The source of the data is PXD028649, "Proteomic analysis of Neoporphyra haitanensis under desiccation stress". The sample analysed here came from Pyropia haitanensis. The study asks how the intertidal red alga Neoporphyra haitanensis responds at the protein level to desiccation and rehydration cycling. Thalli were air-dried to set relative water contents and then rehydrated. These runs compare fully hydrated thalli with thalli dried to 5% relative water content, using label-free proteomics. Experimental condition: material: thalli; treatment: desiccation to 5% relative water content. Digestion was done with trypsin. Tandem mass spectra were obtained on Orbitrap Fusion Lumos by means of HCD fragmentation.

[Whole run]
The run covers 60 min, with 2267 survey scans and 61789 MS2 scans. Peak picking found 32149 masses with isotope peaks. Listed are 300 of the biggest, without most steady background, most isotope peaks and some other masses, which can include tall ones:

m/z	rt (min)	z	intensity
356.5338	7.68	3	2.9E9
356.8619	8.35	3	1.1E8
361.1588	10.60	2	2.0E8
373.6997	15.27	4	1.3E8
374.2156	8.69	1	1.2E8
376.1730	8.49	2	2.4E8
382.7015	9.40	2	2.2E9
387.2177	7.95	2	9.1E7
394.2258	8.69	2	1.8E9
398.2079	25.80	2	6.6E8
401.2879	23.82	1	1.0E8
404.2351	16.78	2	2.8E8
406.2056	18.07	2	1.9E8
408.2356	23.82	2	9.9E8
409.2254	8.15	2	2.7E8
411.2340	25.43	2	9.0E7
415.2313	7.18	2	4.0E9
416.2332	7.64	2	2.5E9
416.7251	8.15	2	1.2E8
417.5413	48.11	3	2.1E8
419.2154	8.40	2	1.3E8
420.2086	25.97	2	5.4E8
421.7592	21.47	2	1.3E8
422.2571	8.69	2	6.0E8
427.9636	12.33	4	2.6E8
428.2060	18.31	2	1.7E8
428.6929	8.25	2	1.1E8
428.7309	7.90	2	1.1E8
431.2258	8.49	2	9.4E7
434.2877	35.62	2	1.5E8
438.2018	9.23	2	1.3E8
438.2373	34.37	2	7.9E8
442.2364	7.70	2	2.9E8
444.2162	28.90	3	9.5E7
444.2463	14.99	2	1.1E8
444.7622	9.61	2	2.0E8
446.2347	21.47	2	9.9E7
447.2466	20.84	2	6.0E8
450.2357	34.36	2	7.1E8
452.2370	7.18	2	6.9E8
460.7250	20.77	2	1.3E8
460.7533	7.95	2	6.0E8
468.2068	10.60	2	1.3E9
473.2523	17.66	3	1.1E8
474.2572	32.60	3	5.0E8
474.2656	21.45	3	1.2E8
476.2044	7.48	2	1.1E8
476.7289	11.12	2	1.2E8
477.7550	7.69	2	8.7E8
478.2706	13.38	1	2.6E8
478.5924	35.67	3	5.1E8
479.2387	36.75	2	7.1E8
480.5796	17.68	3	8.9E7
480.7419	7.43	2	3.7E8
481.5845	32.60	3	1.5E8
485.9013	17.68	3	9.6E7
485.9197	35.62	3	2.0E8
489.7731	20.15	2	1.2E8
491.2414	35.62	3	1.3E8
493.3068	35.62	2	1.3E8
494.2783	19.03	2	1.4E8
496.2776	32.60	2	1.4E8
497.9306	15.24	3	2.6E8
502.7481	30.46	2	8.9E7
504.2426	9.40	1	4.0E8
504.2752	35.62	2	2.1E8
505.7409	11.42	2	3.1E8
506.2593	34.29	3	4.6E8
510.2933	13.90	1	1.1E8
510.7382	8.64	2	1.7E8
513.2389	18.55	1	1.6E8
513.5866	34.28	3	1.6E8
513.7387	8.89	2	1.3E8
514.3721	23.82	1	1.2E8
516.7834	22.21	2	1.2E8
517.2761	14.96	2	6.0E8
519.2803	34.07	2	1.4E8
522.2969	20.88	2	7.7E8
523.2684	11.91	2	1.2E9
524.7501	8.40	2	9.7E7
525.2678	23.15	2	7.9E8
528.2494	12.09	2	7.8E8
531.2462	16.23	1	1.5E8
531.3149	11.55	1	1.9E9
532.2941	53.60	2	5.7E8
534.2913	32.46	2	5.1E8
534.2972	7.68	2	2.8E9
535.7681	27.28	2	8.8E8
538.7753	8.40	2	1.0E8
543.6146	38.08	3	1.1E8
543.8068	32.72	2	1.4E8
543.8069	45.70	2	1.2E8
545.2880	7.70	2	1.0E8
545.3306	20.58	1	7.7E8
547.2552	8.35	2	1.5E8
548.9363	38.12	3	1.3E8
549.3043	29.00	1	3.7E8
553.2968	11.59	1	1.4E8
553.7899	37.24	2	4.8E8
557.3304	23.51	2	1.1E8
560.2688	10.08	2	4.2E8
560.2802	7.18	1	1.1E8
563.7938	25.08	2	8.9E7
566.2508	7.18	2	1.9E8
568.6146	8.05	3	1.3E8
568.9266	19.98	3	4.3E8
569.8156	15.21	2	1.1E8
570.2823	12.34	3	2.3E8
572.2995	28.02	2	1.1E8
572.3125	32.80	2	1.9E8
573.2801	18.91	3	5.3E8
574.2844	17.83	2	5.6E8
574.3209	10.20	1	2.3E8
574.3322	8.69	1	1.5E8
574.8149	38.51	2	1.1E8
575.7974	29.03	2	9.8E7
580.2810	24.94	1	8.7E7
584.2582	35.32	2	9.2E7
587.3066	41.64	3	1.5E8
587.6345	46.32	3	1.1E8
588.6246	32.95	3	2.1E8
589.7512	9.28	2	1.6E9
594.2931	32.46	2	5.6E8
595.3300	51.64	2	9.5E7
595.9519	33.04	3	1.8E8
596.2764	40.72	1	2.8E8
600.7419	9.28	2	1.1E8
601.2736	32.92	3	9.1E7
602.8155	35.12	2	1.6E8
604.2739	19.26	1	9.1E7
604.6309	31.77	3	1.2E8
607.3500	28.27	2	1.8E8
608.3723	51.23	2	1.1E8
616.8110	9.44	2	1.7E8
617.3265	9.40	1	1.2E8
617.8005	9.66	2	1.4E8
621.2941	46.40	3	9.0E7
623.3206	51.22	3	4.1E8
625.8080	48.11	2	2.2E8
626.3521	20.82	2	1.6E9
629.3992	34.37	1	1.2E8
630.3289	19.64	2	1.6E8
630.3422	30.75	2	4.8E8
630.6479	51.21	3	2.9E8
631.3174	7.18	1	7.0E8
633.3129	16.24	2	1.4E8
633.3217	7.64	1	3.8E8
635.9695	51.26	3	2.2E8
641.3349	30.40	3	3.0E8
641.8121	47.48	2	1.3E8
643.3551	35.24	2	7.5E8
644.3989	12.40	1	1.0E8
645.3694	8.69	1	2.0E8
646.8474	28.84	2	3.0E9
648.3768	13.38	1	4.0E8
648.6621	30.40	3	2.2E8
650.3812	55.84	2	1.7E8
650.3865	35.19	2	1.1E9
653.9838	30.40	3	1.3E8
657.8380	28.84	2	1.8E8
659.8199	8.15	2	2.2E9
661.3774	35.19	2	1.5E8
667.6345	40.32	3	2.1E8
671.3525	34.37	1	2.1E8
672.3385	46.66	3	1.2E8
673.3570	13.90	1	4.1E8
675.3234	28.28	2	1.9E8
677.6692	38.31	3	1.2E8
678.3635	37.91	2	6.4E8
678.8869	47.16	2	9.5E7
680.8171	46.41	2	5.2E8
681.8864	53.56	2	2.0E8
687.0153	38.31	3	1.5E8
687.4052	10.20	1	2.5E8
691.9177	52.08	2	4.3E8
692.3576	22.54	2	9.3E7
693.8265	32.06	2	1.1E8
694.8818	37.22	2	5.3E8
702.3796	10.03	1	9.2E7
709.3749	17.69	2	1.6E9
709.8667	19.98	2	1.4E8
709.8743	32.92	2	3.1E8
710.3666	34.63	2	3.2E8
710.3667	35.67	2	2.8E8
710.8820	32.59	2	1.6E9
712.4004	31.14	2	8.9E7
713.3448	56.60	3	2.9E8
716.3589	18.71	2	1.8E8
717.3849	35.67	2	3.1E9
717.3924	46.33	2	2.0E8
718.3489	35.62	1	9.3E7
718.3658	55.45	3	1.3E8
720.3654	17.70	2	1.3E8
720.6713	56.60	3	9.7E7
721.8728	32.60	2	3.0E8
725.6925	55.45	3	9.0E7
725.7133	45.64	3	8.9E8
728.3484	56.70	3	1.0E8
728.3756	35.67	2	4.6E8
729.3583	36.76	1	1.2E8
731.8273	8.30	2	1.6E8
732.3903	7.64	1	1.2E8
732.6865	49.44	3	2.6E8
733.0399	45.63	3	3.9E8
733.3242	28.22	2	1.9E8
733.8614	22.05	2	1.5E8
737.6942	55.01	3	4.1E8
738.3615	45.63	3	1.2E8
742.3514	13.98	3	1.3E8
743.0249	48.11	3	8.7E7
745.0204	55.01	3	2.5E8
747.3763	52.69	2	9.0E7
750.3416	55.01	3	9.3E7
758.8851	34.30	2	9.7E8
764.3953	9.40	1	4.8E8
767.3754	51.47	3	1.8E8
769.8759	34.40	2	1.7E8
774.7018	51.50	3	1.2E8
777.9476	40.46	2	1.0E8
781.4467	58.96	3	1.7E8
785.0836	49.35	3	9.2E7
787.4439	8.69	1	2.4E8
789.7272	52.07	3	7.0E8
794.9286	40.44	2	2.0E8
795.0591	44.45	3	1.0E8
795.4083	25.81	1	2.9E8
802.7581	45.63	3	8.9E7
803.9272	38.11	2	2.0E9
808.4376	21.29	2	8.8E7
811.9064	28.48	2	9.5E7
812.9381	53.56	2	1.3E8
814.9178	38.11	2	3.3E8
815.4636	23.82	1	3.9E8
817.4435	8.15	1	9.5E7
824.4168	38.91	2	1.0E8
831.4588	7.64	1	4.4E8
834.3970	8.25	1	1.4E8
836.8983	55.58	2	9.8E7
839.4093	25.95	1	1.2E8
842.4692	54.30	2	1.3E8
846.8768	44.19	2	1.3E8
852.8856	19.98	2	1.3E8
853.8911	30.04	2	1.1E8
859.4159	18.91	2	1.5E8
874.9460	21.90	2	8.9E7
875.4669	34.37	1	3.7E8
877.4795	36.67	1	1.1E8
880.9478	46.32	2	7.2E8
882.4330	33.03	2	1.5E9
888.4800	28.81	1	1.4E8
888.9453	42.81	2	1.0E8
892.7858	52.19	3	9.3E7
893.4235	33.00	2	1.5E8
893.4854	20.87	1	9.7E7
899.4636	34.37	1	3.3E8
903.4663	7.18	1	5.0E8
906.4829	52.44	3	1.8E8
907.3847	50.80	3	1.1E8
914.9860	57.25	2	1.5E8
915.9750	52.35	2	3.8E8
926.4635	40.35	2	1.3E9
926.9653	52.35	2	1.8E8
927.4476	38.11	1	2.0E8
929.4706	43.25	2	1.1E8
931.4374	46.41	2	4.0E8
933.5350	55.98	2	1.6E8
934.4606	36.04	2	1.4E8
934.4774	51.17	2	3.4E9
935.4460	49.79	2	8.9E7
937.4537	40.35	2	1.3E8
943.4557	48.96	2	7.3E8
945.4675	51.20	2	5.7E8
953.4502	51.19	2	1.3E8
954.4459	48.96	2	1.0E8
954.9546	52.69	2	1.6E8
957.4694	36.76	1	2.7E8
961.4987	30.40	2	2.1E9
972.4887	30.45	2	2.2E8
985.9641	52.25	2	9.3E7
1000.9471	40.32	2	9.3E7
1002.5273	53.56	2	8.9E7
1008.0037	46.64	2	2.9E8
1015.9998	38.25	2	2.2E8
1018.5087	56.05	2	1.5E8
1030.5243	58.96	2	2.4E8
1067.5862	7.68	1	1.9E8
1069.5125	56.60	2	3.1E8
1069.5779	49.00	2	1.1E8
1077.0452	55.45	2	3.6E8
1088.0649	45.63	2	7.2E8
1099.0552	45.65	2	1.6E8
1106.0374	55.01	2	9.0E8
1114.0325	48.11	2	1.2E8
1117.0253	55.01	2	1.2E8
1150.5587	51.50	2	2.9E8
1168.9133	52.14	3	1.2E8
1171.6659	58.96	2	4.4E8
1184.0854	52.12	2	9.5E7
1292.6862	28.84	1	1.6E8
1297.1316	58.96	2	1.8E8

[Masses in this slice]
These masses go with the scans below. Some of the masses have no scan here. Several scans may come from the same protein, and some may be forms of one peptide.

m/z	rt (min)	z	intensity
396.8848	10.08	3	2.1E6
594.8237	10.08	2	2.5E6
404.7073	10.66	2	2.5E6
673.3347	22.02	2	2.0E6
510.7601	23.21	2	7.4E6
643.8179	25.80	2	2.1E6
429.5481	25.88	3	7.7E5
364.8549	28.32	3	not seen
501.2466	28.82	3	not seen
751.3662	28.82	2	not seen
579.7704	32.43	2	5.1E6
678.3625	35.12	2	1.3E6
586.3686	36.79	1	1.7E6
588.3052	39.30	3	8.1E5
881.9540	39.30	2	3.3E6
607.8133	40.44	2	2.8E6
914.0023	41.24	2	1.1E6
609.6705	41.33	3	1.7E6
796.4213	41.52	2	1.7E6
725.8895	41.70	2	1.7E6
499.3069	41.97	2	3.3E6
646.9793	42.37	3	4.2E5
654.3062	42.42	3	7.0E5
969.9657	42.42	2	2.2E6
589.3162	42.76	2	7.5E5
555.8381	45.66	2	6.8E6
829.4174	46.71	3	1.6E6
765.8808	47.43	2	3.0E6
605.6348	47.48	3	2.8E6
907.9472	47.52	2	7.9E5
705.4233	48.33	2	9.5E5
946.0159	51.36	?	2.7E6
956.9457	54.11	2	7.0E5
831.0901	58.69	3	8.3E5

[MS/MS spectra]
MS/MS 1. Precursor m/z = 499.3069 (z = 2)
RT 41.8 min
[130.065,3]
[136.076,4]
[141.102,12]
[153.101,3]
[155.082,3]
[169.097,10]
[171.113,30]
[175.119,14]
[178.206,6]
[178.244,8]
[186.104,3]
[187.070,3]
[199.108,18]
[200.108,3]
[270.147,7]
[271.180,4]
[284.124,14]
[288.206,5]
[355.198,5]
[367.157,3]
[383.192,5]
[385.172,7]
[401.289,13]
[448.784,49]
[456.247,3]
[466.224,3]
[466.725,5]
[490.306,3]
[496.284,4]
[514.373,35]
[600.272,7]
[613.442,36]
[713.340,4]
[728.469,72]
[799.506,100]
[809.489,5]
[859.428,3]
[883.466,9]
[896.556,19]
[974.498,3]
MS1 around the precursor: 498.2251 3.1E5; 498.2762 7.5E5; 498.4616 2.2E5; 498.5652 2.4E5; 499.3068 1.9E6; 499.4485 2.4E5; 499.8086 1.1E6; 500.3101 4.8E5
Top hit: TPADVLLLR - firm
Protein: Uncharacterized protein (I4F81_008000, A0ACC3C5T9, Pyropia yezoensis)
Labelled peaks: 141.10: internal PA-CO, 169.10: internal PA, 171.11: a2, 175.12: y1, 187.07: internal AD, 199.11: b2, 270.15: b3, 271.18: y2-NH3, 284.12: internal PAD, 288.21: y2, 383.19: internal PADV, 385.17: b4, 401.29: y3, 448.78: y8++, 490.31: p-H2O++, 514.37: y4, 613.44: y5, 728.47: y6, 799.51: y7, 896.56: y8

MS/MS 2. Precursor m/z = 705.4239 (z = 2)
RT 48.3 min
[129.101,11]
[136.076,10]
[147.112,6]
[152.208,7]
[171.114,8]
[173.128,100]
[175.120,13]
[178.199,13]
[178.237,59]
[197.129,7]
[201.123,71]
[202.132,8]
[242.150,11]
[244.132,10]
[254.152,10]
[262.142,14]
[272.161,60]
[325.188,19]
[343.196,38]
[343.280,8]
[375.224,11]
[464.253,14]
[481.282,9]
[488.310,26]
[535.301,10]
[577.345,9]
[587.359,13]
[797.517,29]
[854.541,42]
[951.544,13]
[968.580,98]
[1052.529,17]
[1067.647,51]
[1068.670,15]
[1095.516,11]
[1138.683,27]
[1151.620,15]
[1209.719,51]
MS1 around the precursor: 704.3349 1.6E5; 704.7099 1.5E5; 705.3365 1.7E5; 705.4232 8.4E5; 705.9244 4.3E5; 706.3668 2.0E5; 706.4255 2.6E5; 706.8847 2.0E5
Top hit: TVAAVNGPLVILDK - firm
Protein: Uncharacterized protein (I4F81_007265, A0ACC3C347, Pyropia yezoensis)
Labelled peaks: 129.10: y1-H2O, 147.11: y1, 171.11: internal VA, 173.13: a2, 201.12: b2, 242.15: internal VAA, 244.13: y2-H2O, 254.15: b3-H2O, 262.14: y2, 272.16: b3, 325.19: b4-H2O, 343.20: b4, 375.22: y3, 488.31: y4, 797.52: y7, 854.54: y8, 951.54: y9-NH3, 968.58: y9, 1067.65: y10, 1138.68: y11, 1209.72: y12

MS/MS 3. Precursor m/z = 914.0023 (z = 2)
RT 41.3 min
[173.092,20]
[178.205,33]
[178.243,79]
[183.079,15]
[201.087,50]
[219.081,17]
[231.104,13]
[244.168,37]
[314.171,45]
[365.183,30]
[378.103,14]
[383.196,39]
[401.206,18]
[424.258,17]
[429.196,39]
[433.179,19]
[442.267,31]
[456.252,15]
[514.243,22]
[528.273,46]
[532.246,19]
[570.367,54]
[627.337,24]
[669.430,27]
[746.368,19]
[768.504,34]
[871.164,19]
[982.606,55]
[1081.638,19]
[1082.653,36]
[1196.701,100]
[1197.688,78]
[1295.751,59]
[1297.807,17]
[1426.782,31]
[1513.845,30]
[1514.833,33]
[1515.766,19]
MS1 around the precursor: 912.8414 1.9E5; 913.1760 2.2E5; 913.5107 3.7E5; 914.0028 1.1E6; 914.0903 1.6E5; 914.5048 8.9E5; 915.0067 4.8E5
Top hit: EALSMVDVDVVVKPTPK - firm
Protein: Uncharacterized protein (I4F81_004393, A0ACC3BW55, Pyropia yezoensis)
Labelled peaks: 173.09: a2, 183.08: b2-H2O, 201.09: b2, 219.08: internal SM, 244.17: y2, 314.17: b3, 383.20: b4-H2O, 401.21: b4, 424.26: y4-H2O, 433.18: internal SMVD, 442.27: y4, 514.24: b5-H2O, 532.25: b5, 570.37: y5, 669.43: y6, 768.50: y7, 982.61: y9, 1196.70: y11, 1295.75: y12, 1426.78: y13, 1513.85: y14

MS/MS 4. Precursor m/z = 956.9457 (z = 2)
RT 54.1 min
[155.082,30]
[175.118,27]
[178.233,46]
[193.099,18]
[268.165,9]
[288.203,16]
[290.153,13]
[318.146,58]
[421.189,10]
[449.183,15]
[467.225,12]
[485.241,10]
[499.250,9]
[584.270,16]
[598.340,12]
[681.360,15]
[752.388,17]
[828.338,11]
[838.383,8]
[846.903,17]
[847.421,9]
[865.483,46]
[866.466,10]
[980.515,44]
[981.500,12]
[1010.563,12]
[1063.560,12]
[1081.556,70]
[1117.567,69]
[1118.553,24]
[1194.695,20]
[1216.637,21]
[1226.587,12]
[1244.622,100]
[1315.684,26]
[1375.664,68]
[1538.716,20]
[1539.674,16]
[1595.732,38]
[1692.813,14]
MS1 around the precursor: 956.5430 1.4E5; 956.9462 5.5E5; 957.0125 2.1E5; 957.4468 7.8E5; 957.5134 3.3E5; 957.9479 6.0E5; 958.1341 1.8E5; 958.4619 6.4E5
Top hit: GYPGYMYTDLATLYER - firm
Protein: Uncharacterized protein (I4F81_007265, A0ACC3C347, Pyropia yezoensis)
Labelled peaks: 155.08: internal PG, 175.12: y1, 193.10: a2, 290.15: a3, 318.15: b3, 467.23: y3, 681.36: y5, 752.39: y6, 838.38: y14-NH3++, 846.90: y14++, 865.48: y7, 980.52: y8, 1063.56: y9-H2O, 1081.56: y9, 1226.59: y10-H2O, 1244.62: y10, 1375.66: y11, 1538.72: y12, 1595.73: y13, 1692.81: y14

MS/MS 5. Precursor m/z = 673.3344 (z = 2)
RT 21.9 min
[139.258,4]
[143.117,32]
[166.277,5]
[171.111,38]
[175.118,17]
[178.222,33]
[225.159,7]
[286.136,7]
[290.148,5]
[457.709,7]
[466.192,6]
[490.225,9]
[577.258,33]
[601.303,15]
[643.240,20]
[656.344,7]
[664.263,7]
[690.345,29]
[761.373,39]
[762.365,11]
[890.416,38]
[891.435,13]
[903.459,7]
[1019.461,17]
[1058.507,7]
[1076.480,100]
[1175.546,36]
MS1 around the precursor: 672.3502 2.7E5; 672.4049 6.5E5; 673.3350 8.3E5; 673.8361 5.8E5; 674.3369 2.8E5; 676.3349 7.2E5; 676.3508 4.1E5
Top hit: AVVGEEALSAEDR - firm
Protein: Uncharacterized protein (I4F81_007265, A0ACC3C347, Pyropia yezoensis)
Labelled peaks: 143.12: a2, 171.11: b2, 175.12: y1, 286.14: internal VGE, 290.15: y2, 490.23: y4, 577.26: y5, 690.35: y6, 761.37: y7, 890.42: y8, 1019.46: y9, 1076.48: y10, 1175.55: y11

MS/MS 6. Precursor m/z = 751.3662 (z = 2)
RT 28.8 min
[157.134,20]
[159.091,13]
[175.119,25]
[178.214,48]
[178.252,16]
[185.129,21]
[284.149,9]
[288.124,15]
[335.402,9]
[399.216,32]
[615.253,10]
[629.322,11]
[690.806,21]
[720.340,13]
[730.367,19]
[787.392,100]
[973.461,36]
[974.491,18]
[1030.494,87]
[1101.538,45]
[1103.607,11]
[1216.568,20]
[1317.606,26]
Top hit: LATDAGWGTMVSHR - firm
Protein: Uncharacterized protein (I4F81_006518, A0ACC3C1X4, Pyropia yezoensis)
Labelled peaks: 157.13: a2, 159.09: W immonium, 175.12: y1, 185.13: b2, 399.22: y3, 629.32: y5, 730.37: y6, 787.39: y7, 973.46: y8, 1030.49: y9, 1101.54: y10, 1216.57: y11, 1317.61: y12

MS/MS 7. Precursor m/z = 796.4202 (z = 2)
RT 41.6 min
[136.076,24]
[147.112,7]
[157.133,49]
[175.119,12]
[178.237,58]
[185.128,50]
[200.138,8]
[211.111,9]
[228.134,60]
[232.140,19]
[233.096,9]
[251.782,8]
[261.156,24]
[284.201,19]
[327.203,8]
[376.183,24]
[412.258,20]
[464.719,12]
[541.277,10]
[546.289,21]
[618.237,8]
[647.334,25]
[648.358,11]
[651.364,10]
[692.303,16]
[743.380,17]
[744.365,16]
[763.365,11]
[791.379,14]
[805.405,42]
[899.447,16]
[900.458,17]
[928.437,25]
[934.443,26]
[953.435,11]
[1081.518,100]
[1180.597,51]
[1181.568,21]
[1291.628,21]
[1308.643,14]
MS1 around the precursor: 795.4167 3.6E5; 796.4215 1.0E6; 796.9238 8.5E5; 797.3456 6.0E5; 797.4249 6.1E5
Top hit: AIVQVFEGTTGIDNK - firm
Protein: Uncharacterized protein (I4F81_007265, A0ACC3C347, Pyropia yezoensis)
Labelled peaks: 147.11: y1, 157.13: a2, 185.13: b2, 200.14: internal VQ-CO, 228.13: internal VQ, 261.16: y2, 284.20: b3, 327.20: internal VQV, 376.18: y3, 412.26: b4, 546.29: y5, 647.33: y6, 805.41: y8, 934.44: y9, 1081.52: y10, 1180.60: y11, 1291.63: y12-NH3, 1308.64: y12

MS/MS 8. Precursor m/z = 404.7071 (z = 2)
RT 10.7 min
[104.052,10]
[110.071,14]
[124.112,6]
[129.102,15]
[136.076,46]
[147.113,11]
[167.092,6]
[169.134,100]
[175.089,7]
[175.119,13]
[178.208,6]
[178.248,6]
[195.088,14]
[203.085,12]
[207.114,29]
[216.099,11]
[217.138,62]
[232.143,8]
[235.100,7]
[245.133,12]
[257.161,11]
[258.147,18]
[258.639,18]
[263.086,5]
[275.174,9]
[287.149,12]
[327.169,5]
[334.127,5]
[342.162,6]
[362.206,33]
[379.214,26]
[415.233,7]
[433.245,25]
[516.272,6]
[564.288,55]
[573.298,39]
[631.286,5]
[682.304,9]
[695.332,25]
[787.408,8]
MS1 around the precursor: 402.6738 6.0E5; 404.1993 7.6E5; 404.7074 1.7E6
Top hit: LMMASQK - firm
Protein: Uncharacterized protein (I4F81_009620, A0ACC3CBF9, Pyropia yezoensis)
Labelled peaks: 104.05: M immonium, 129.10: y1-H2O, 147.11: y1, 217.14: a2, 245.13: b2, 257.16: y2-H2O, 258.15: y2-NH3, 275.17: y2, 334.13: internal MMA, 362.21: y3, 415.23: y4-H2O, 433.25: y4, 564.29: y5, 695.33: y6

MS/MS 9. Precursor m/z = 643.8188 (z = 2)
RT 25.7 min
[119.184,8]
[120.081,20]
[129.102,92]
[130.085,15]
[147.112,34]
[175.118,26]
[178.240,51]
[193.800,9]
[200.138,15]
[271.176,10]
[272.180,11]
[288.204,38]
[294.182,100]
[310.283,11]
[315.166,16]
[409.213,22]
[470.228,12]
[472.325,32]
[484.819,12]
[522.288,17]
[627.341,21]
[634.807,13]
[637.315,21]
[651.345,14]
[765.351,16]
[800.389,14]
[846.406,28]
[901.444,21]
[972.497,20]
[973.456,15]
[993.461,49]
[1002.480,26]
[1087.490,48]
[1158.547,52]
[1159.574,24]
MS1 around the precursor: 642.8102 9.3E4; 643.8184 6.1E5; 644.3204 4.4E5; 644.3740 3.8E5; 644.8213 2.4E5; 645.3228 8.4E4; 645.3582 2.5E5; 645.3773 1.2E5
Top hit: KADATYDLDFK - firm
Protein: Uncharacterized protein (I4F81_006518, A0ACC3C1X4, Pyropia yezoensis)
Labelled peaks: 120.08: F immonium, 129.10: y1-H2O, 130.09: y1-NH3, 147.11: y1, 200.14: b2, 294.18: y2, 315.17: b3, 409.21: y3, 470.23: b5-NH3, 522.29: y4, 634.81: p-H2O++, 637.32: y5, 765.35: b7, 800.39: y6, 901.44: y7, 993.46: b9, 1087.49: y9, 1158.55: y10

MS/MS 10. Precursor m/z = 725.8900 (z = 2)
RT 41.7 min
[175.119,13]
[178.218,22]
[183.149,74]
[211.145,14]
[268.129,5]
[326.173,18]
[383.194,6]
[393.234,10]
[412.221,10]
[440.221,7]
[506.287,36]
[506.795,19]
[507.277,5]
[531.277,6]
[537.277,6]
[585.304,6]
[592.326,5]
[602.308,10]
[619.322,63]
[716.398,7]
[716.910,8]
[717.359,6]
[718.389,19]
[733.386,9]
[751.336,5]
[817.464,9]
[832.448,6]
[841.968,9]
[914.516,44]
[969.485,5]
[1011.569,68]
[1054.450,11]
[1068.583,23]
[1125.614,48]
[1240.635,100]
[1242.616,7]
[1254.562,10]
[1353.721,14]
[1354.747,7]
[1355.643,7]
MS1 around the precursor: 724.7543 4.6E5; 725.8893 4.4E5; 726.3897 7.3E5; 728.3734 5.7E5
Top hit: PIDGGPPVVPEAFR - firm
Protein: Uncharacterized protein (I4F81_007265, A0ACC3C347, Pyropia yezoensis)
Labelled peaks: 175.12: y1, 183.15: a2, 211.15: b2, 326.17: b3, 383.19: b4, 412.22: a5, 440.22: b5, 506.29: y9++, 537.28: b6, 619.32: y5, 718.39: y6, 733.39: b8, 817.46: y7, 832.45: b9, 914.52: y8, 1011.57: y9, 1068.58: y10, 1125.61: y11, 1240.64: y12, 1353.72: y13

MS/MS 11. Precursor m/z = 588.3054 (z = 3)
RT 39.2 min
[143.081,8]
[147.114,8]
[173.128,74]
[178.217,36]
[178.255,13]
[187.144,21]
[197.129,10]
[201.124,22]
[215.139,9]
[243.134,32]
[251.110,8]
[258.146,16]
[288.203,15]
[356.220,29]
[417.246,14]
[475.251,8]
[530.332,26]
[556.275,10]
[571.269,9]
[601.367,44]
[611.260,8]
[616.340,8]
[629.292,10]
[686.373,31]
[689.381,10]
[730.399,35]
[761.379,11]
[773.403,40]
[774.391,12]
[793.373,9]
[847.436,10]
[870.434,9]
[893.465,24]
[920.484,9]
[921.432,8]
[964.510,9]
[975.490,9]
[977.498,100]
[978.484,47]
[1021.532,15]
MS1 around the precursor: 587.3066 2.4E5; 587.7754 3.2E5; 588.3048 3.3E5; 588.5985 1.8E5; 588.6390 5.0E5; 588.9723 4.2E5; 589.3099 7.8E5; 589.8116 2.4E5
Top hit: AAVPSGASTGAYEALELR - firm
Protein: Uncharacterized protein (I4F81_006518, A0ACC3C1X4, Pyropia yezoensis)
Labelled peaks: 143.08: b2, 288.20: y2, 356.22: internal LEL, 417.25: y3, 530.33: y4, 601.37: y5, 761.38: y15++, 870.43: b11, 893.47: y7, 964.51: y8, 1021.53: y9

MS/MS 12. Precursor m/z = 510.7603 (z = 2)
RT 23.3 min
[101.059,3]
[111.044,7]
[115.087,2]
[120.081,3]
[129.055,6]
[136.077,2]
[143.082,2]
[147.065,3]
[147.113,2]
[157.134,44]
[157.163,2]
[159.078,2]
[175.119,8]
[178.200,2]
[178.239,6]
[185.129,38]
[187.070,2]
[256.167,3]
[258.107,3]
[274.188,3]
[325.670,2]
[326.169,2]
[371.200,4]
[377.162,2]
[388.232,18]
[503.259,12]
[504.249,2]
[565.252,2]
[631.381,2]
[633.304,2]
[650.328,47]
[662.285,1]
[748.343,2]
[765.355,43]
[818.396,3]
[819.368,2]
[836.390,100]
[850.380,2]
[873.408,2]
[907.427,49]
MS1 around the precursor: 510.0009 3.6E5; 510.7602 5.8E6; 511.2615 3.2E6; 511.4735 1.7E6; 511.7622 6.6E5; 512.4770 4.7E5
Top hit: LAADFDNVR - firm
Protein: Uncharacterized protein (I4F81_010214, A0ACC3CCK7, Pyropia yezoensis)
Labelled peaks: 115.09: internal AA-CO, 120.08: F immonium, 143.08: internal AA, 157.13: a2, 175.12: y1, 185.13: b2, 256.17: b3, 258.11: internal AAD, 274.19: y2, 325.67: y5++, 388.23: y3, 503.26: y4, 633.30: y5-NH3, 650.33: y5, 765.36: y6, 819.37: y7-NH3, 836.39: y7, 907.43: y8

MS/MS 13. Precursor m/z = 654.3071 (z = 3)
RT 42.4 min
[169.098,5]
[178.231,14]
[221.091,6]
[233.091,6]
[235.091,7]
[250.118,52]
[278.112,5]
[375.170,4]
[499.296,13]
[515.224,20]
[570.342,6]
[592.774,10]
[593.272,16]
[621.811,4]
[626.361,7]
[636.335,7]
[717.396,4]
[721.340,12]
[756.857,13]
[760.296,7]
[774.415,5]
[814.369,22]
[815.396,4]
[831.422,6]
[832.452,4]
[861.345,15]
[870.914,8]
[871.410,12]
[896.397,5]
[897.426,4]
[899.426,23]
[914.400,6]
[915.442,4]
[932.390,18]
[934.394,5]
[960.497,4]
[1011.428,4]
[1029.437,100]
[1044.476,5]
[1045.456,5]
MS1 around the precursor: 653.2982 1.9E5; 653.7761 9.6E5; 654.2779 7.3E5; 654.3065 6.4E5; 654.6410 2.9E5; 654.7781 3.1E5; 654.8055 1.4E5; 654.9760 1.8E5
Top hit: YGLDATSVGDEGGFAPNIR plus a sodium ion in place of a proton (+21.982 Da), site not determined - good
Protein: Uncharacterized protein (I4F81_006518, A0ACC3C1X4, Pyropia yezoensis)
Labelled peaks: 221.09: b2, 499.30: y4, 570.34: y5, 717.40: y6, 721.34: y14++, 756.86: y15++, 774.42: y7, 814.37: y16++, 870.91: y17++, 871.41: y17++ M+1, 899.43: y18++, 960.50: y9

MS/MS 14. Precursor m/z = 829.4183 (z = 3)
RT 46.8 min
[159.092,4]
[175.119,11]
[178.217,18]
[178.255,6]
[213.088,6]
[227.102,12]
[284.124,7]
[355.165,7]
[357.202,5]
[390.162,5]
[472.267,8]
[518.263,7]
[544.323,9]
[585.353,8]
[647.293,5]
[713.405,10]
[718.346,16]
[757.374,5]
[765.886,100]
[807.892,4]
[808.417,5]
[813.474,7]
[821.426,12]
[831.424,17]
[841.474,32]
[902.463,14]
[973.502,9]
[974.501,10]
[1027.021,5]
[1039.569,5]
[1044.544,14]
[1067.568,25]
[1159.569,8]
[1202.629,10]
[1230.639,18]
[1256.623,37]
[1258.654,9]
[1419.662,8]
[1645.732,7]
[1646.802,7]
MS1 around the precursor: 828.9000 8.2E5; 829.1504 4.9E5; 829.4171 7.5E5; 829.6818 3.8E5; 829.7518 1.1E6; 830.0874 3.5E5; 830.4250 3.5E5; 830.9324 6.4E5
Top hit: RFPALQQPEYPDAAALAEVEDR - firm
Protein: Uncharacterized protein (I4F81_001923, A0ACC3BP99, Pyropia yezoensis)
Labelled peaks: 175.12: y1, 213.09: internal PD, 227.10: internal PE, 284.12: internal PDA, 355.17: internal QPE, 357.20: b6++, 472.27: b4, 518.26: y4, 585.35: b5, 647.29: y5, 713.41: b6, 718.35: y6, 757.37: b13++, 813.47: a7, 831.42: y7, 841.47: b7, 902.46: y8, 973.50: y9, 974.50: y9 M+1, 1039.57: a9, 1044.54: y10, 1067.57: b9, 1159.57: y11, 1202.63: a10, 1230.64: b10, 1256.62: y12, 1419.66: y13

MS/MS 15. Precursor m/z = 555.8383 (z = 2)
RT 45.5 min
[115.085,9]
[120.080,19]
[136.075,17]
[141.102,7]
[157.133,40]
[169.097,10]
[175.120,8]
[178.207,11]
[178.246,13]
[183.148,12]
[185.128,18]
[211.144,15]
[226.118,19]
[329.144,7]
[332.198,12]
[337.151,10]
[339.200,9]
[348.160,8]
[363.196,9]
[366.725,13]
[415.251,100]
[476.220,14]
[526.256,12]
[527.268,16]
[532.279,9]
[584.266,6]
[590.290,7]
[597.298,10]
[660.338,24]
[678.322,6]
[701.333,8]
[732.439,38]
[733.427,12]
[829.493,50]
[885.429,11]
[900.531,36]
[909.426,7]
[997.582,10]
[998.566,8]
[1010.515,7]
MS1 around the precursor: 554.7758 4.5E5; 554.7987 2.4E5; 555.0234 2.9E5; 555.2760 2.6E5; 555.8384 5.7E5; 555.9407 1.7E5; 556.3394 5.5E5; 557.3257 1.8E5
Top hit: LPAPPLLAYR - firm
Protein: Uncharacterized protein (I4F81_008000, A0ACC3C5T9, Pyropia yezoensis)
Labelled peaks: 136.08: Y immonium, 141.10: internal PA-CO, 157.13: internal LA-CO, 169.10: internal PA, 175.12: y1, 183.15: a2, 185.13: internal LA, 211.14: b2, 366.73: y6++, 415.25: y7++, 732.44: y6, 829.49: y7, 900.53: y8, 997.58: y9

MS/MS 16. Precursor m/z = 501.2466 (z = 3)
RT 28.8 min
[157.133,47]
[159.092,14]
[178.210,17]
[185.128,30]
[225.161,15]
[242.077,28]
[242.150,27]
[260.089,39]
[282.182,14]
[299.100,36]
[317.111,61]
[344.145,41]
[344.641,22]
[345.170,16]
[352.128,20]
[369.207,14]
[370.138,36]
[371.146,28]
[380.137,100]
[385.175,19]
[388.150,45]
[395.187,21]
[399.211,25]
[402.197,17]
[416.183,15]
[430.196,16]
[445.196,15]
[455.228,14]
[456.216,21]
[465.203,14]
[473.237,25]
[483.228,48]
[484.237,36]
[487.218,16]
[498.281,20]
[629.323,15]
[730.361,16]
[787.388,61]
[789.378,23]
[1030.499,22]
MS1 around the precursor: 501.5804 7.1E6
The same neutral mass as scan 6, in a different charge state and at about the same time. The peaks in common include scan 6's b2, y3, y5, y6, y7 and y9.
Top hit: LATDAGWGTMVSHR - firm
Protein: Uncharacterized protein (I4F81_006518, A0ACC3C1X4, Pyropia yezoensis)
Labelled peaks: 157.13: a2, 159.09: W immonium, 185.13: b2, 399.21: y3, 498.28: y4, 629.32: y5, 730.36: y6, 787.39: y7, 1030.50: y9

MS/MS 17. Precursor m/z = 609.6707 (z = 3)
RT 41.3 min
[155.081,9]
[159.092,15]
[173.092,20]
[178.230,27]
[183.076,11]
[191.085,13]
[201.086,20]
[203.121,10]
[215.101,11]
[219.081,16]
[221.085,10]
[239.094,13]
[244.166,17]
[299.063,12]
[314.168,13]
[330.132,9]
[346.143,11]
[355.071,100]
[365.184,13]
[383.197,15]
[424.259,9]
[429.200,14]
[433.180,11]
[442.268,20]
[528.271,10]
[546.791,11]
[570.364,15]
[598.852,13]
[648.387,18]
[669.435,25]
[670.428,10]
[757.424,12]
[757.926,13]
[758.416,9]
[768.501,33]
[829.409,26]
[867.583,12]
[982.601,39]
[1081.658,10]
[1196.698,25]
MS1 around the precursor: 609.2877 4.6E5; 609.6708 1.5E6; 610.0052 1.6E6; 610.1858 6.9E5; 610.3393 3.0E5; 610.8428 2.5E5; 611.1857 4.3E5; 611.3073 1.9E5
Same neutral mass as scan 3, at another charge and at about the same time. Shared peaks include scan 3's b3, y2, y4, y5, y6, y7, y9 and y11.
Top hit: EALSMVDVDVVVKPTPK - firm
Protein: Uncharacterized protein (I4F81_004393, A0ACC3BW55, Pyropia yezoensis)
Labelled peaks: 173.09: a2, 183.08: b2-H2O, 191.09: internal SM-CO, 201.09: b2, 219.08: internal SM, 244.17: y2, 314.17: b3, 330.13: internal DVD, 346.14: internal MVD, 383.20: b4-H2O, 424.26: y4-H2O, 429.20: internal VDVD, 433.18: internal SMVD, 442.27: y4, 570.36: y5, 598.85: y11++, 648.39: y12++, 669.44: y6, 757.42: y14++, 757.93: y14++ M+1, 768.50: y7, 867.58: y8, 982.60: y9, 1081.66: y10, 1196.70: y11

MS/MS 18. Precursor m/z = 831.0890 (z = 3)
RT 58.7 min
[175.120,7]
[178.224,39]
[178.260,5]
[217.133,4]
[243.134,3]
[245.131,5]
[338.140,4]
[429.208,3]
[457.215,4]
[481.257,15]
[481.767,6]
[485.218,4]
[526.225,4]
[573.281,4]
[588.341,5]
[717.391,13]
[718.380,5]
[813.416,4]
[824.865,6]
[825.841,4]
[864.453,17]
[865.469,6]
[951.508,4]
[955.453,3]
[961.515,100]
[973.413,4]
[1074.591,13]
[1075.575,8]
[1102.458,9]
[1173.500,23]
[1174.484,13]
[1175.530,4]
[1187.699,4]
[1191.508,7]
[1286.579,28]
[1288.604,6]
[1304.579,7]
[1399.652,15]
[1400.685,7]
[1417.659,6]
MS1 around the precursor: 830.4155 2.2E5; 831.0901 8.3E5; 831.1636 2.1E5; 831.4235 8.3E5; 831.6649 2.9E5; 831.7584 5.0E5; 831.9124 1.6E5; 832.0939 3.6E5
Top hit: EPEFYTSHEALLLPFEQALTR - good
Protein: Uncharacterized protein (I4F81_001923, A0ACC3BP99, Pyropia yezoensis)
Labelled peaks: 175.12: y1, 338.14: b3-H2O, 481.26: y8++, 588.34: y5, 717.39: y6, 864.45: y7, 961.52: y8, 973.41: b8-H2O, 1074.59: y9, 1102.46: b9-H2O, 1173.50: b10-H2O, 1187.70: y10, 1191.51: b10, 1286.58: b11-H2O, 1304.58: b11, 1399.65: b12-H2O, 1417.66: b12

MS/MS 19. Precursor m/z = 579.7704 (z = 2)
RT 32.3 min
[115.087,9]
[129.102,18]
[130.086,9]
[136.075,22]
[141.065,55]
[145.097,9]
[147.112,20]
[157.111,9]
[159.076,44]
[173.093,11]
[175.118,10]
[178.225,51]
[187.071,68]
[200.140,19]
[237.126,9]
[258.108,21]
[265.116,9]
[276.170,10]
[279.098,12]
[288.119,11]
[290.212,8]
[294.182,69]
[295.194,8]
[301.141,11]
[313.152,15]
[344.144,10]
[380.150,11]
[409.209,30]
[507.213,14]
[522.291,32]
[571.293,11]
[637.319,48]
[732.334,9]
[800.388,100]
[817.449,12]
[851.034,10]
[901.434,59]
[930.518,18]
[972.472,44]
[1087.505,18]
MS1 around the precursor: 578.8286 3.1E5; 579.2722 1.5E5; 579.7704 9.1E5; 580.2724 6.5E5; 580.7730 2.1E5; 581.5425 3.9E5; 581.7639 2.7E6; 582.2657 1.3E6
Relative to scan 9, the neutral mass is about 128.10 Da lighter. Shared peaks include scan 9's y1, y2, y3, y4, y5, y6, y7 and y9. Moved by the same mass: that scan's b3 to 187.07 (b2 here).
Top hit: ADATYDLDFK - firm
Protein: Uncharacterized protein (I4F81_006518, A0ACC3C1X4, Pyropia yezoensis)
Labelled peaks: 129.10: y1-H2O, 130.09: y1-NH3, 136.08: Y immonium, 145.10: internal AT-CO, 147.11: y1, 159.08: a2, 173.09: internal AT, 187.07: b2, 258.11: b3, 276.17: y2-H2O, 279.10: internal YD, 288.12: internal DAT, 294.18: y2, 344.14: internal DLD, 409.21: y3, 507.21: internal YDLD, 522.29: y4, 637.32: y5, 732.33: b7-H2O, 800.39: y6, 901.43: y7, 972.47: y8, 1087.51: y9

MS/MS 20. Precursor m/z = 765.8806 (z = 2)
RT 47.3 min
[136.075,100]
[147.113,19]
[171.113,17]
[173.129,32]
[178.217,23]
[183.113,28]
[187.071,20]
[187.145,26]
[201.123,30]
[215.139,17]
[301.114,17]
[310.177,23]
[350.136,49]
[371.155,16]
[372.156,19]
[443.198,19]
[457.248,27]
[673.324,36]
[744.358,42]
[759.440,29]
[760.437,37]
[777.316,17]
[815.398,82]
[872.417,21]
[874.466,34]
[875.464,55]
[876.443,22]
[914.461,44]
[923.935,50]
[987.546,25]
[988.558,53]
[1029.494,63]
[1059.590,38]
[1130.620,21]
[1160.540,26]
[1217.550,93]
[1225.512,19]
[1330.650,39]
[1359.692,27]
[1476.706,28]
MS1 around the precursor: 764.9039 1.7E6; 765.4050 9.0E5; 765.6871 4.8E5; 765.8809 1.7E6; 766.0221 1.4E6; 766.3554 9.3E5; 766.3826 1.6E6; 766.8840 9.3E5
Top hit: VTLGMDVAASEFYK - firm
Protein: Uncharacterized protein (I4F81_006518, A0ACC3C1X4, Pyropia yezoensis)
Labelled peaks: 136.08: Y immonium, 147.11: y1, 171.11: internal LG, 173.13: a2, 183.11: b2-H2O, 187.15: internal TL-CO, 201.12: b2, 215.14: internal TL, 310.18: y2, 457.25: y3, 673.32: y5, 744.36: y6, 815.40: y7, 914.46: y8, 1029.49: y9, 1160.54: y10, 1217.55: y11, 1330.65: y12

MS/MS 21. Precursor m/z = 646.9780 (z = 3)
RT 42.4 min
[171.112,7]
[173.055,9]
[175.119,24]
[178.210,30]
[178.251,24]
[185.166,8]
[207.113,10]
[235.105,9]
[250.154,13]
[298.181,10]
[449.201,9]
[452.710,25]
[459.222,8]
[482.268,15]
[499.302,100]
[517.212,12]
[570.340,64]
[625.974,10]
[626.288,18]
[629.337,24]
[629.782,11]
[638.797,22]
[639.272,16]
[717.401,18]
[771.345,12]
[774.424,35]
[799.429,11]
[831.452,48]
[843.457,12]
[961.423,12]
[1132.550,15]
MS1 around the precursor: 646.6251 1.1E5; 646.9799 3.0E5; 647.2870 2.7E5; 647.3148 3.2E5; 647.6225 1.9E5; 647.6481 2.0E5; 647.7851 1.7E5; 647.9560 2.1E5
Relative to scan 13, the neutral mass is about 21.99 Da lighter. The peaks in common include that scan's y4, y5, y6 and y7.
Top hit: YGLDATSVGDEGGFAPNIR - good
Protein: Uncharacterized protein (I4F81_006518, A0ACC3C1X4, Pyropia yezoensis)
Labelled peaks: 171.11: internal GL, 173.06: internal GD, 175.12: y1, 250.15: y4++, 449.20: b4, 482.27: y4-NH3, 499.30: y4, 570.34: y5, 717.40: y6, 774.42: y7, 831.45: y8, 961.42: b10-H2O, 1132.55: y11

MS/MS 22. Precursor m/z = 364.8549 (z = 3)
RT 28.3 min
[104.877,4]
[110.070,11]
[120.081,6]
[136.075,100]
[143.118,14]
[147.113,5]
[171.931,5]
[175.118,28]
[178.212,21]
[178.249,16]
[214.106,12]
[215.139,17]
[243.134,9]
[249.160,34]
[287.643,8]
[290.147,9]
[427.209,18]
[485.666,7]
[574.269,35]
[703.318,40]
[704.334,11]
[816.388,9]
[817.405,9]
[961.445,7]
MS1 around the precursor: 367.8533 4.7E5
Top hit: LYLEFHDR - firm
Protein: Uncharacterized protein (I4F81_007265, A0ACC3C347, Pyropia yezoensis)
Labelled peaks: 110.07: H immonium, 120.08: F immonium, 136.08: Y immonium, 175.12: y1, 214.11: y3++, 215.14: internal LE-CO, 243.13: internal LE, 249.16: a2, 287.64: y4++, 290.15: y2, 427.21: y3, 574.27: y4, 703.32: y5, 816.39: y6, 961.45: y7-H2O

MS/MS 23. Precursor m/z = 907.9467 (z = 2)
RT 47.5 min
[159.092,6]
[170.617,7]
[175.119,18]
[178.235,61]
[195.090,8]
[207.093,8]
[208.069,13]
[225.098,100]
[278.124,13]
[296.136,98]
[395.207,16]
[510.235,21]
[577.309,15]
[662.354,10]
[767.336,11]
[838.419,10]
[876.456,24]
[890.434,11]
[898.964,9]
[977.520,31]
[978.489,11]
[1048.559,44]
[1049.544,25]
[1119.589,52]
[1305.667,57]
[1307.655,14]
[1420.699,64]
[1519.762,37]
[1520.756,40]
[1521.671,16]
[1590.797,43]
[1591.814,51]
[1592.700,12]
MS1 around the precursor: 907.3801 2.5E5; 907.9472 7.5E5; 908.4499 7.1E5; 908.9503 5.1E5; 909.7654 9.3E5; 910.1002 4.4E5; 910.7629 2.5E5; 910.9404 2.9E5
Top hit: SHAVDWAATAVEMGTLR - firm
Protein: Uncharacterized protein (I4F81_009620, A0ACC3CBF9, Pyropia yezoensis)
Labelled peaks: 159.09: W immonium, 175.12: y1, 225.10: b2, 278.12: b3-H2O, 296.14: b3, 395.21: b4, 510.24: b5, 577.31: y5, 767.34: b7, 876.46: y8, 977.52: y9, 1048.56: y10, 1119.59: y11, 1305.67: y12, 1420.70: y13, 1519.76: y14, 1520.76: y14 M+1, 1590.80: y15, 1591.81: y15 M+1

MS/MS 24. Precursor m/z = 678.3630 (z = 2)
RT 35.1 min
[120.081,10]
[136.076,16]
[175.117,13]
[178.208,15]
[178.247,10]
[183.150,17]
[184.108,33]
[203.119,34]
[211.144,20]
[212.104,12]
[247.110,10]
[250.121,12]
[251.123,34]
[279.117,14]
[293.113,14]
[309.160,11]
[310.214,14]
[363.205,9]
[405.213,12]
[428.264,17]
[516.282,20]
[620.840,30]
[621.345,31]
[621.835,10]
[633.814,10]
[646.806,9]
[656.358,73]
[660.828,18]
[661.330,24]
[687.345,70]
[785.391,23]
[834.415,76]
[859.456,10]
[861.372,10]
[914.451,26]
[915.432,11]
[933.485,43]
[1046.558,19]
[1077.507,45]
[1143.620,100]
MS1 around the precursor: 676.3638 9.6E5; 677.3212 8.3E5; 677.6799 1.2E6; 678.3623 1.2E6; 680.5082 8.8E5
Top hit: NPPLVFPGETQR as its M+1 isotope - firm
Protein: Uncharacterized protein (I4F81_001923, A0ACC3BP99, Pyropia yezoensis)
Labelled peaks: 120.08: F immonium, 175.12: y1, 183.15: internal PL-CO, 184.11: a2, 211.14: internal PL, 212.10: b2, 309.16: b3, 310.21: internal PLV, 405.21: b4-NH3, 620.84: y11++, 621.35: y11++ M+1, 687.35: y6, 834.42: y7, 933.49: y8, 1046.56: y9, 1143.62: y10

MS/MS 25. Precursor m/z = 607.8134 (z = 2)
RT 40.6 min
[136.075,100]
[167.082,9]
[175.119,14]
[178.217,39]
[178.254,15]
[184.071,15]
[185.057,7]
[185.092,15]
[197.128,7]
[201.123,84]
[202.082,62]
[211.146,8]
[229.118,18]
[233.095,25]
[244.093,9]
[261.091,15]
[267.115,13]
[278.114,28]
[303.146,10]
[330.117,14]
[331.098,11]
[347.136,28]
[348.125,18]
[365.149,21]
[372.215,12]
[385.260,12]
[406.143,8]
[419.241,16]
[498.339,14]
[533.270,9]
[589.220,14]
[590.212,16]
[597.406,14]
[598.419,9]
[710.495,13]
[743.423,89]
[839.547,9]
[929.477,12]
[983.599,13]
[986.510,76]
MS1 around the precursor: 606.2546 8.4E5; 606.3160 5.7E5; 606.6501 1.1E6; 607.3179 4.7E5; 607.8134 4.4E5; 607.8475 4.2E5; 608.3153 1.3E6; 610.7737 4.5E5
Top hit: DIGGEPINPFR - firm
Protein: Uncharacterized protein (I4F81_007265, A0ACC3C347, Pyropia yezoensis)
Labelled peaks: 175.12: y1, 201.12: a2, 229.12: b2, 244.09: internal GGE, 372.22: y6++, 419.24: y3, 743.42: y6, 986.51: y9

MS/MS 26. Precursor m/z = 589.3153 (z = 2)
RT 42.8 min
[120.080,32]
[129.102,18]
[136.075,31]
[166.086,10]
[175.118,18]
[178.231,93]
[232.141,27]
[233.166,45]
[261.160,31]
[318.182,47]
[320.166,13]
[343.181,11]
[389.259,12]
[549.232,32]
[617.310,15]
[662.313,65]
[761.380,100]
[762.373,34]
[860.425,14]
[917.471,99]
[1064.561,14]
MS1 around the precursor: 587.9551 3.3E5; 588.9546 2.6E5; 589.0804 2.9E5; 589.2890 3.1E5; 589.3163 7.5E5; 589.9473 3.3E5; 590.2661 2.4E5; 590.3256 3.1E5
Top hit: LFGVVISDDGR - firm
Protein: Uncharacterized protein (I4F81_002158, A0ACC3BNJ2, Pyropia yezoensis)
Labelled peaks: 120.08: F immonium, 175.12: y1, 232.14: y2, 233.17: a2, 261.16: b2, 318.18: b3, 549.23: y5, 662.31: y6, 761.38: y7, 917.47: y9

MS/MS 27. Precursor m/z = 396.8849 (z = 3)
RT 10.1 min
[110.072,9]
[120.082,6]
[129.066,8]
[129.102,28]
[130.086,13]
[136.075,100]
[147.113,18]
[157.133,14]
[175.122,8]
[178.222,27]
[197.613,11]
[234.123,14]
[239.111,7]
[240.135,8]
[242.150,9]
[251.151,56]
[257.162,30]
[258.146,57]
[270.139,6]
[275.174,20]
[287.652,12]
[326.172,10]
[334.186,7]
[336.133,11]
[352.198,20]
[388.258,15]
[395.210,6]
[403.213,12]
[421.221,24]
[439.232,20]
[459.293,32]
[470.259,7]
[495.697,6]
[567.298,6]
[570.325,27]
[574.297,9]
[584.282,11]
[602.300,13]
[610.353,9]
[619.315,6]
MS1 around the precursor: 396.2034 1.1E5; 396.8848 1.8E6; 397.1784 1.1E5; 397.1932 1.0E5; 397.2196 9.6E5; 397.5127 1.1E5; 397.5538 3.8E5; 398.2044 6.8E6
Top hit: LHTSYQAIQK - firm
Protein: Uncharacterized protein (I4F81_010214, A0ACC3CCK7, Pyropia yezoensis)
Labelled peaks: 110.07: H immonium, 129.10: y1-H2O, 130.09: y1-NH3, 136.08: Y immonium, 147.11: y1, 242.15: internal IQ, 251.15: b2, 257.16: y2-H2O, 258.15: y2-NH3, 275.17: y2, 334.19: b3-H2O, 352.20: b3, 388.26: y3, 421.22: b4-H2O, 439.23: b4, 459.29: y4, 570.33: y5-NH3, 574.30: a5, 584.28: b5-H2O, 602.30: b5

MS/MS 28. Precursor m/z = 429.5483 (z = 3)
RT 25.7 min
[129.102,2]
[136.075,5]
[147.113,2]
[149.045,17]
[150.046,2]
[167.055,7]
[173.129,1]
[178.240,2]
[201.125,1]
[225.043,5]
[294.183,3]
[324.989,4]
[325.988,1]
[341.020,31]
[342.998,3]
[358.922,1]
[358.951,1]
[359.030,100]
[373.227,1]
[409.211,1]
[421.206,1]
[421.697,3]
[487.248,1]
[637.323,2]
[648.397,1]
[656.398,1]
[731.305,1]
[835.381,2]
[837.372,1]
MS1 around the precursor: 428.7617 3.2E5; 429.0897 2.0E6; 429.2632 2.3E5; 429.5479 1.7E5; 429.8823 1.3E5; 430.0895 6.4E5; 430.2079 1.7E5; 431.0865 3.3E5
The same neutral mass as scan 9, at another charge and at about the same time. Recurring here: scan 9's y1, y2, y3 and y5.
Top hit: KADATYDLDFK - good
Protein: Uncharacterized protein (I4F81_006518, A0ACC3C1X4, Pyropia yezoensis)
Labelled peaks: 129.10: y1-H2O, 136.08: Y immonium, 147.11: y1, 294.18: y2, 409.21: y3, 637.32: y5

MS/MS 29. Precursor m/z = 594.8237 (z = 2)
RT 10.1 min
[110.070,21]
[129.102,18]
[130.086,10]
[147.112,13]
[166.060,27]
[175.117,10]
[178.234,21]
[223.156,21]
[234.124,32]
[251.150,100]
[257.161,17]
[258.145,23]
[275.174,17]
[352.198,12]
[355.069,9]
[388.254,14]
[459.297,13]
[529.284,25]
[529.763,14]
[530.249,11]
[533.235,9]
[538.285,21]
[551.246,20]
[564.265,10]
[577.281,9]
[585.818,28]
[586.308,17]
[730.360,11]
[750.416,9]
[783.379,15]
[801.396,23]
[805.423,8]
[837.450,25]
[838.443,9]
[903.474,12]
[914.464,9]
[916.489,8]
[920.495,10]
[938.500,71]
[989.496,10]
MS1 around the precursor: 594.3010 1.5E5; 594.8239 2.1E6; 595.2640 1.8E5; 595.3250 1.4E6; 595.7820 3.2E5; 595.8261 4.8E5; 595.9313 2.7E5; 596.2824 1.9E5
The same neutral mass as scan 27, in a different charge state and at about the same time. Shared peaks include scan 27's b2, b3, y1, y2, y3 and y4.
Top hit: LHTSYQAIQK - firm
Protein: Uncharacterized protein (I4F81_010214, A0ACC3CCK7, Pyropia yezoensis)
Labelled peaks: 110.07: H immonium, 129.10: y1-H2O, 130.09: y1-NH3, 147.11: y1, 223.16: a2, 251.15: b2, 257.16: y2-H2O, 258.15: y2-NH3, 275.17: y2, 352.20: b3, 388.25: y3, 459.30: y4, 529.28: y9-H2O++, 529.76: y9-NH3++, 538.29: y9++, 585.82: p-H2O++, 586.31: p-NH3++, 730.36: b6, 750.42: y6, 783.38: b7-H2O, 801.40: b7, 837.45: y7, 914.46: b8, 920.50: y8-H2O, 938.50: y8

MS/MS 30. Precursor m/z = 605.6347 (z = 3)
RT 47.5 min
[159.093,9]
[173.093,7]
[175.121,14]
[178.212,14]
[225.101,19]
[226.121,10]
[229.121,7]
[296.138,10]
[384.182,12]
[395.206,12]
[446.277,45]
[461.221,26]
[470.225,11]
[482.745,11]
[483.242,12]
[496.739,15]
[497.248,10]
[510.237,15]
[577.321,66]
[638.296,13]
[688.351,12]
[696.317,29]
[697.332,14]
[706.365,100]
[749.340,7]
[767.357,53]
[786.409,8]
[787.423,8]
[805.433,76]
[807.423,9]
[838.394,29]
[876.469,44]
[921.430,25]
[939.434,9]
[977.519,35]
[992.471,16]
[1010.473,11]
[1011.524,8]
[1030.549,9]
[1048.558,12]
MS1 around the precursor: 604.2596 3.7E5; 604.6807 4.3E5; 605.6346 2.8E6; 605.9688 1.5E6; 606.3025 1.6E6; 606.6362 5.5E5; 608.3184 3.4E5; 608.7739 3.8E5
The same neutral mass as scan 23, at another charge and at about the same time. Shared peaks include that scan's b3, b4, b5, y1, y5, y8, y9 and y10.
Top hit: SHAVDWAATAVEMGTLR - firm
Protein: Uncharacterized protein (I4F81_009620, A0ACC3CBF9, Pyropia yezoensis)
Labelled peaks: 159.09: W immonium, 173.09: internal AT, 175.12: y1, 225.10: b2, 229.12: internal VE, 296.14: b3, 384.18: b7++, 395.21: b4, 446.28: y4, 461.22: b9-H2O++, 470.23: b9++, 496.74: b10-H2O++, 510.24: b5, 577.32: y5, 688.35: y6-H2O, 696.32: b6, 706.37: y6, 749.34: b7-H2O, 767.36: b7, 787.42: y7-H2O, 805.43: y7, 838.39: b8, 876.47: y8, 921.43: b9-H2O, 939.43: b9, 977.52: y9, 992.47: b10-H2O, 1010.47: b10, 1030.55: y10-H2O, 1048.56: y10

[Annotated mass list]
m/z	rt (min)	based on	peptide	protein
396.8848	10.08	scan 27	LHTSYQAIQK	Uncharacterized protein (A0ACC3CCK7)
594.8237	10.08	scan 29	LHTSYQAIQK	Uncharacterized protein (A0ACC3CCK7)
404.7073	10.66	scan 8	LMMASQK	Uncharacterized protein (A0ACC3CBF9)
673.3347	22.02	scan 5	AVVGEEALSAEDR	Uncharacterized protein (A0ACC3C347)
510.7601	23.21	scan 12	LAADFDNVR	Uncharacterized protein (A0ACC3CCK7)
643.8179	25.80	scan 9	KADATYDLDFK	Uncharacterized protein (A0ACC3C1X4)
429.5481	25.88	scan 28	KADATYDLDFK	Uncharacterized protein (A0ACC3C1X4)
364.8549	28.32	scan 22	LYLEFHDR	Uncharacterized protein (A0ACC3C347)
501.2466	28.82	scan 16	LATDAGWGTMVSHR	Uncharacterized protein (A0ACC3C1X4)
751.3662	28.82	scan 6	LATDAGWGTMVSHR	Uncharacterized protein (A0ACC3C1X4)
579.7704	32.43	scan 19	ADATYDLDFK	Uncharacterized protein (A0ACC3C1X4)
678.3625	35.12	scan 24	NPPLVFPGETQR as its M+1 isotope	Uncharacterized protein (A0ACC3BP99)
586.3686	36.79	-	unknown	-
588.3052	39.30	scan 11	AAVPSGASTGAYEALELR	Uncharacterized protein (A0ACC3C1X4)
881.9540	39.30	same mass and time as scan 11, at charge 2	AAVPSGASTGAYEALELR	Uncharacterized protein (A0ACC3C1X4)
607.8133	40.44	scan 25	DIGGEPINPFR	Uncharacterized protein (A0ACC3C347)
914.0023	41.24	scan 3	EALSMVDVDVVVKPTPK	Uncharacterized protein (A0ACC3BW55)
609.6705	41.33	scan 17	EALSMVDVDVVVKPTPK	Uncharacterized protein (A0ACC3BW55)
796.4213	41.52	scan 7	AIVQVFEGTTGIDNK	Uncharacterized protein (A0ACC3C347)
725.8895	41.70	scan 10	PIDGGPPVVPEAFR	Uncharacterized protein (A0ACC3C347)
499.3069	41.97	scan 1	TPADVLLLR	Uncharacterized protein (A0ACC3C5T9)
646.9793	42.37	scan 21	YGLDATSVGDEGGFAPNIR	Uncharacterized protein (A0ACC3C1X4)
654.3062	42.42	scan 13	YGLDATSVGDEGGFAPNIR, carrying a sodium ion in place of a proton (+21.982 Da) at an undetermined site	Uncharacterized protein (A0ACC3C1X4)
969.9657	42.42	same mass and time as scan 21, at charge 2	YGLDATSVGDEGGFAPNIR	Uncharacterized protein (A0ACC3C1X4)
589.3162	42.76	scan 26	LFGVVISDDGR	Uncharacterized protein (A0ACC3BNJ2)
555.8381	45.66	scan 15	LPAPPLLAYR	Uncharacterized protein (A0ACC3C5T9)
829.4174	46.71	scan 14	RFPALQQPEYPDAAALAEVEDR	Uncharacterized protein (A0ACC3BP99)
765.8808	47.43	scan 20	VTLGMDVAASEFYK	Uncharacterized protein (A0ACC3C1X4)
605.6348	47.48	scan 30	SHAVDWAATAVEMGTLR	Uncharacterized protein (A0ACC3CBF9)
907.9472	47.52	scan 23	SHAVDWAATAVEMGTLR	Uncharacterized protein (A0ACC3CBF9)
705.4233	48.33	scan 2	TVAAVNGPLVILDK	Uncharacterized protein (A0ACC3C347)
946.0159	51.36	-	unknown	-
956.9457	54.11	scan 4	GYPGYMYTDLATLYER	Uncharacterized protein (A0ACC3C347)
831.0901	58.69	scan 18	EPEFYTSHEALLLPFEQALTR	Uncharacterized protein (A0ACC3BP99)

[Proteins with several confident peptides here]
- Scans 1 and 15: 2 peptides of Uncharacterized protein (I4F81_008000, A0ACC3C5T9, Pyropia yezoensis). These scans cover residues 712-720 and 900-909 of its 917 residues.
- Scans 2, 4, 5, 7, 10, 22 and 25: 7 peptides of Uncharacterized protein (I4F81_007265, A0ACC3C347, Pyropia yezoensis). These scans cover residues 36-49, 81-95, 125-149, 313-328 and 428-448 of its 508 residues.
- Scans 6, 9, 11, 13, 16, 19, 20, 21 and 28: 6 peptides of Uncharacterized protein (I4F81_006518, A0ACC3C1X4, Pyropia yezoensis). These scans cover residues 47-64, 215-233, 255-279 and 377-390 of its 451 residues.
- Scans 8, 23 and 30: 2 peptides of Uncharacterized protein (I4F81_009620, A0ACC3CBF9, Pyropia yezoensis). These scans cover residues 137-143 and 205-221 of its 238 residues.
- Scans 12, 27 and 29: 2 peptides of Uncharacterized protein (I4F81_010214, A0ACC3CCK7, Pyropia yezoensis). These scans cover residues 224-232 and 278-287 of its 401 residues.
- Scans 14, 18 and 24: 3 peptides of Uncharacterized protein (I4F81_001923, A0ACC3BP99, Pyropia yezoensis). These scans cover residues 61-82, 86-97 and 272-292 of its 511 residues.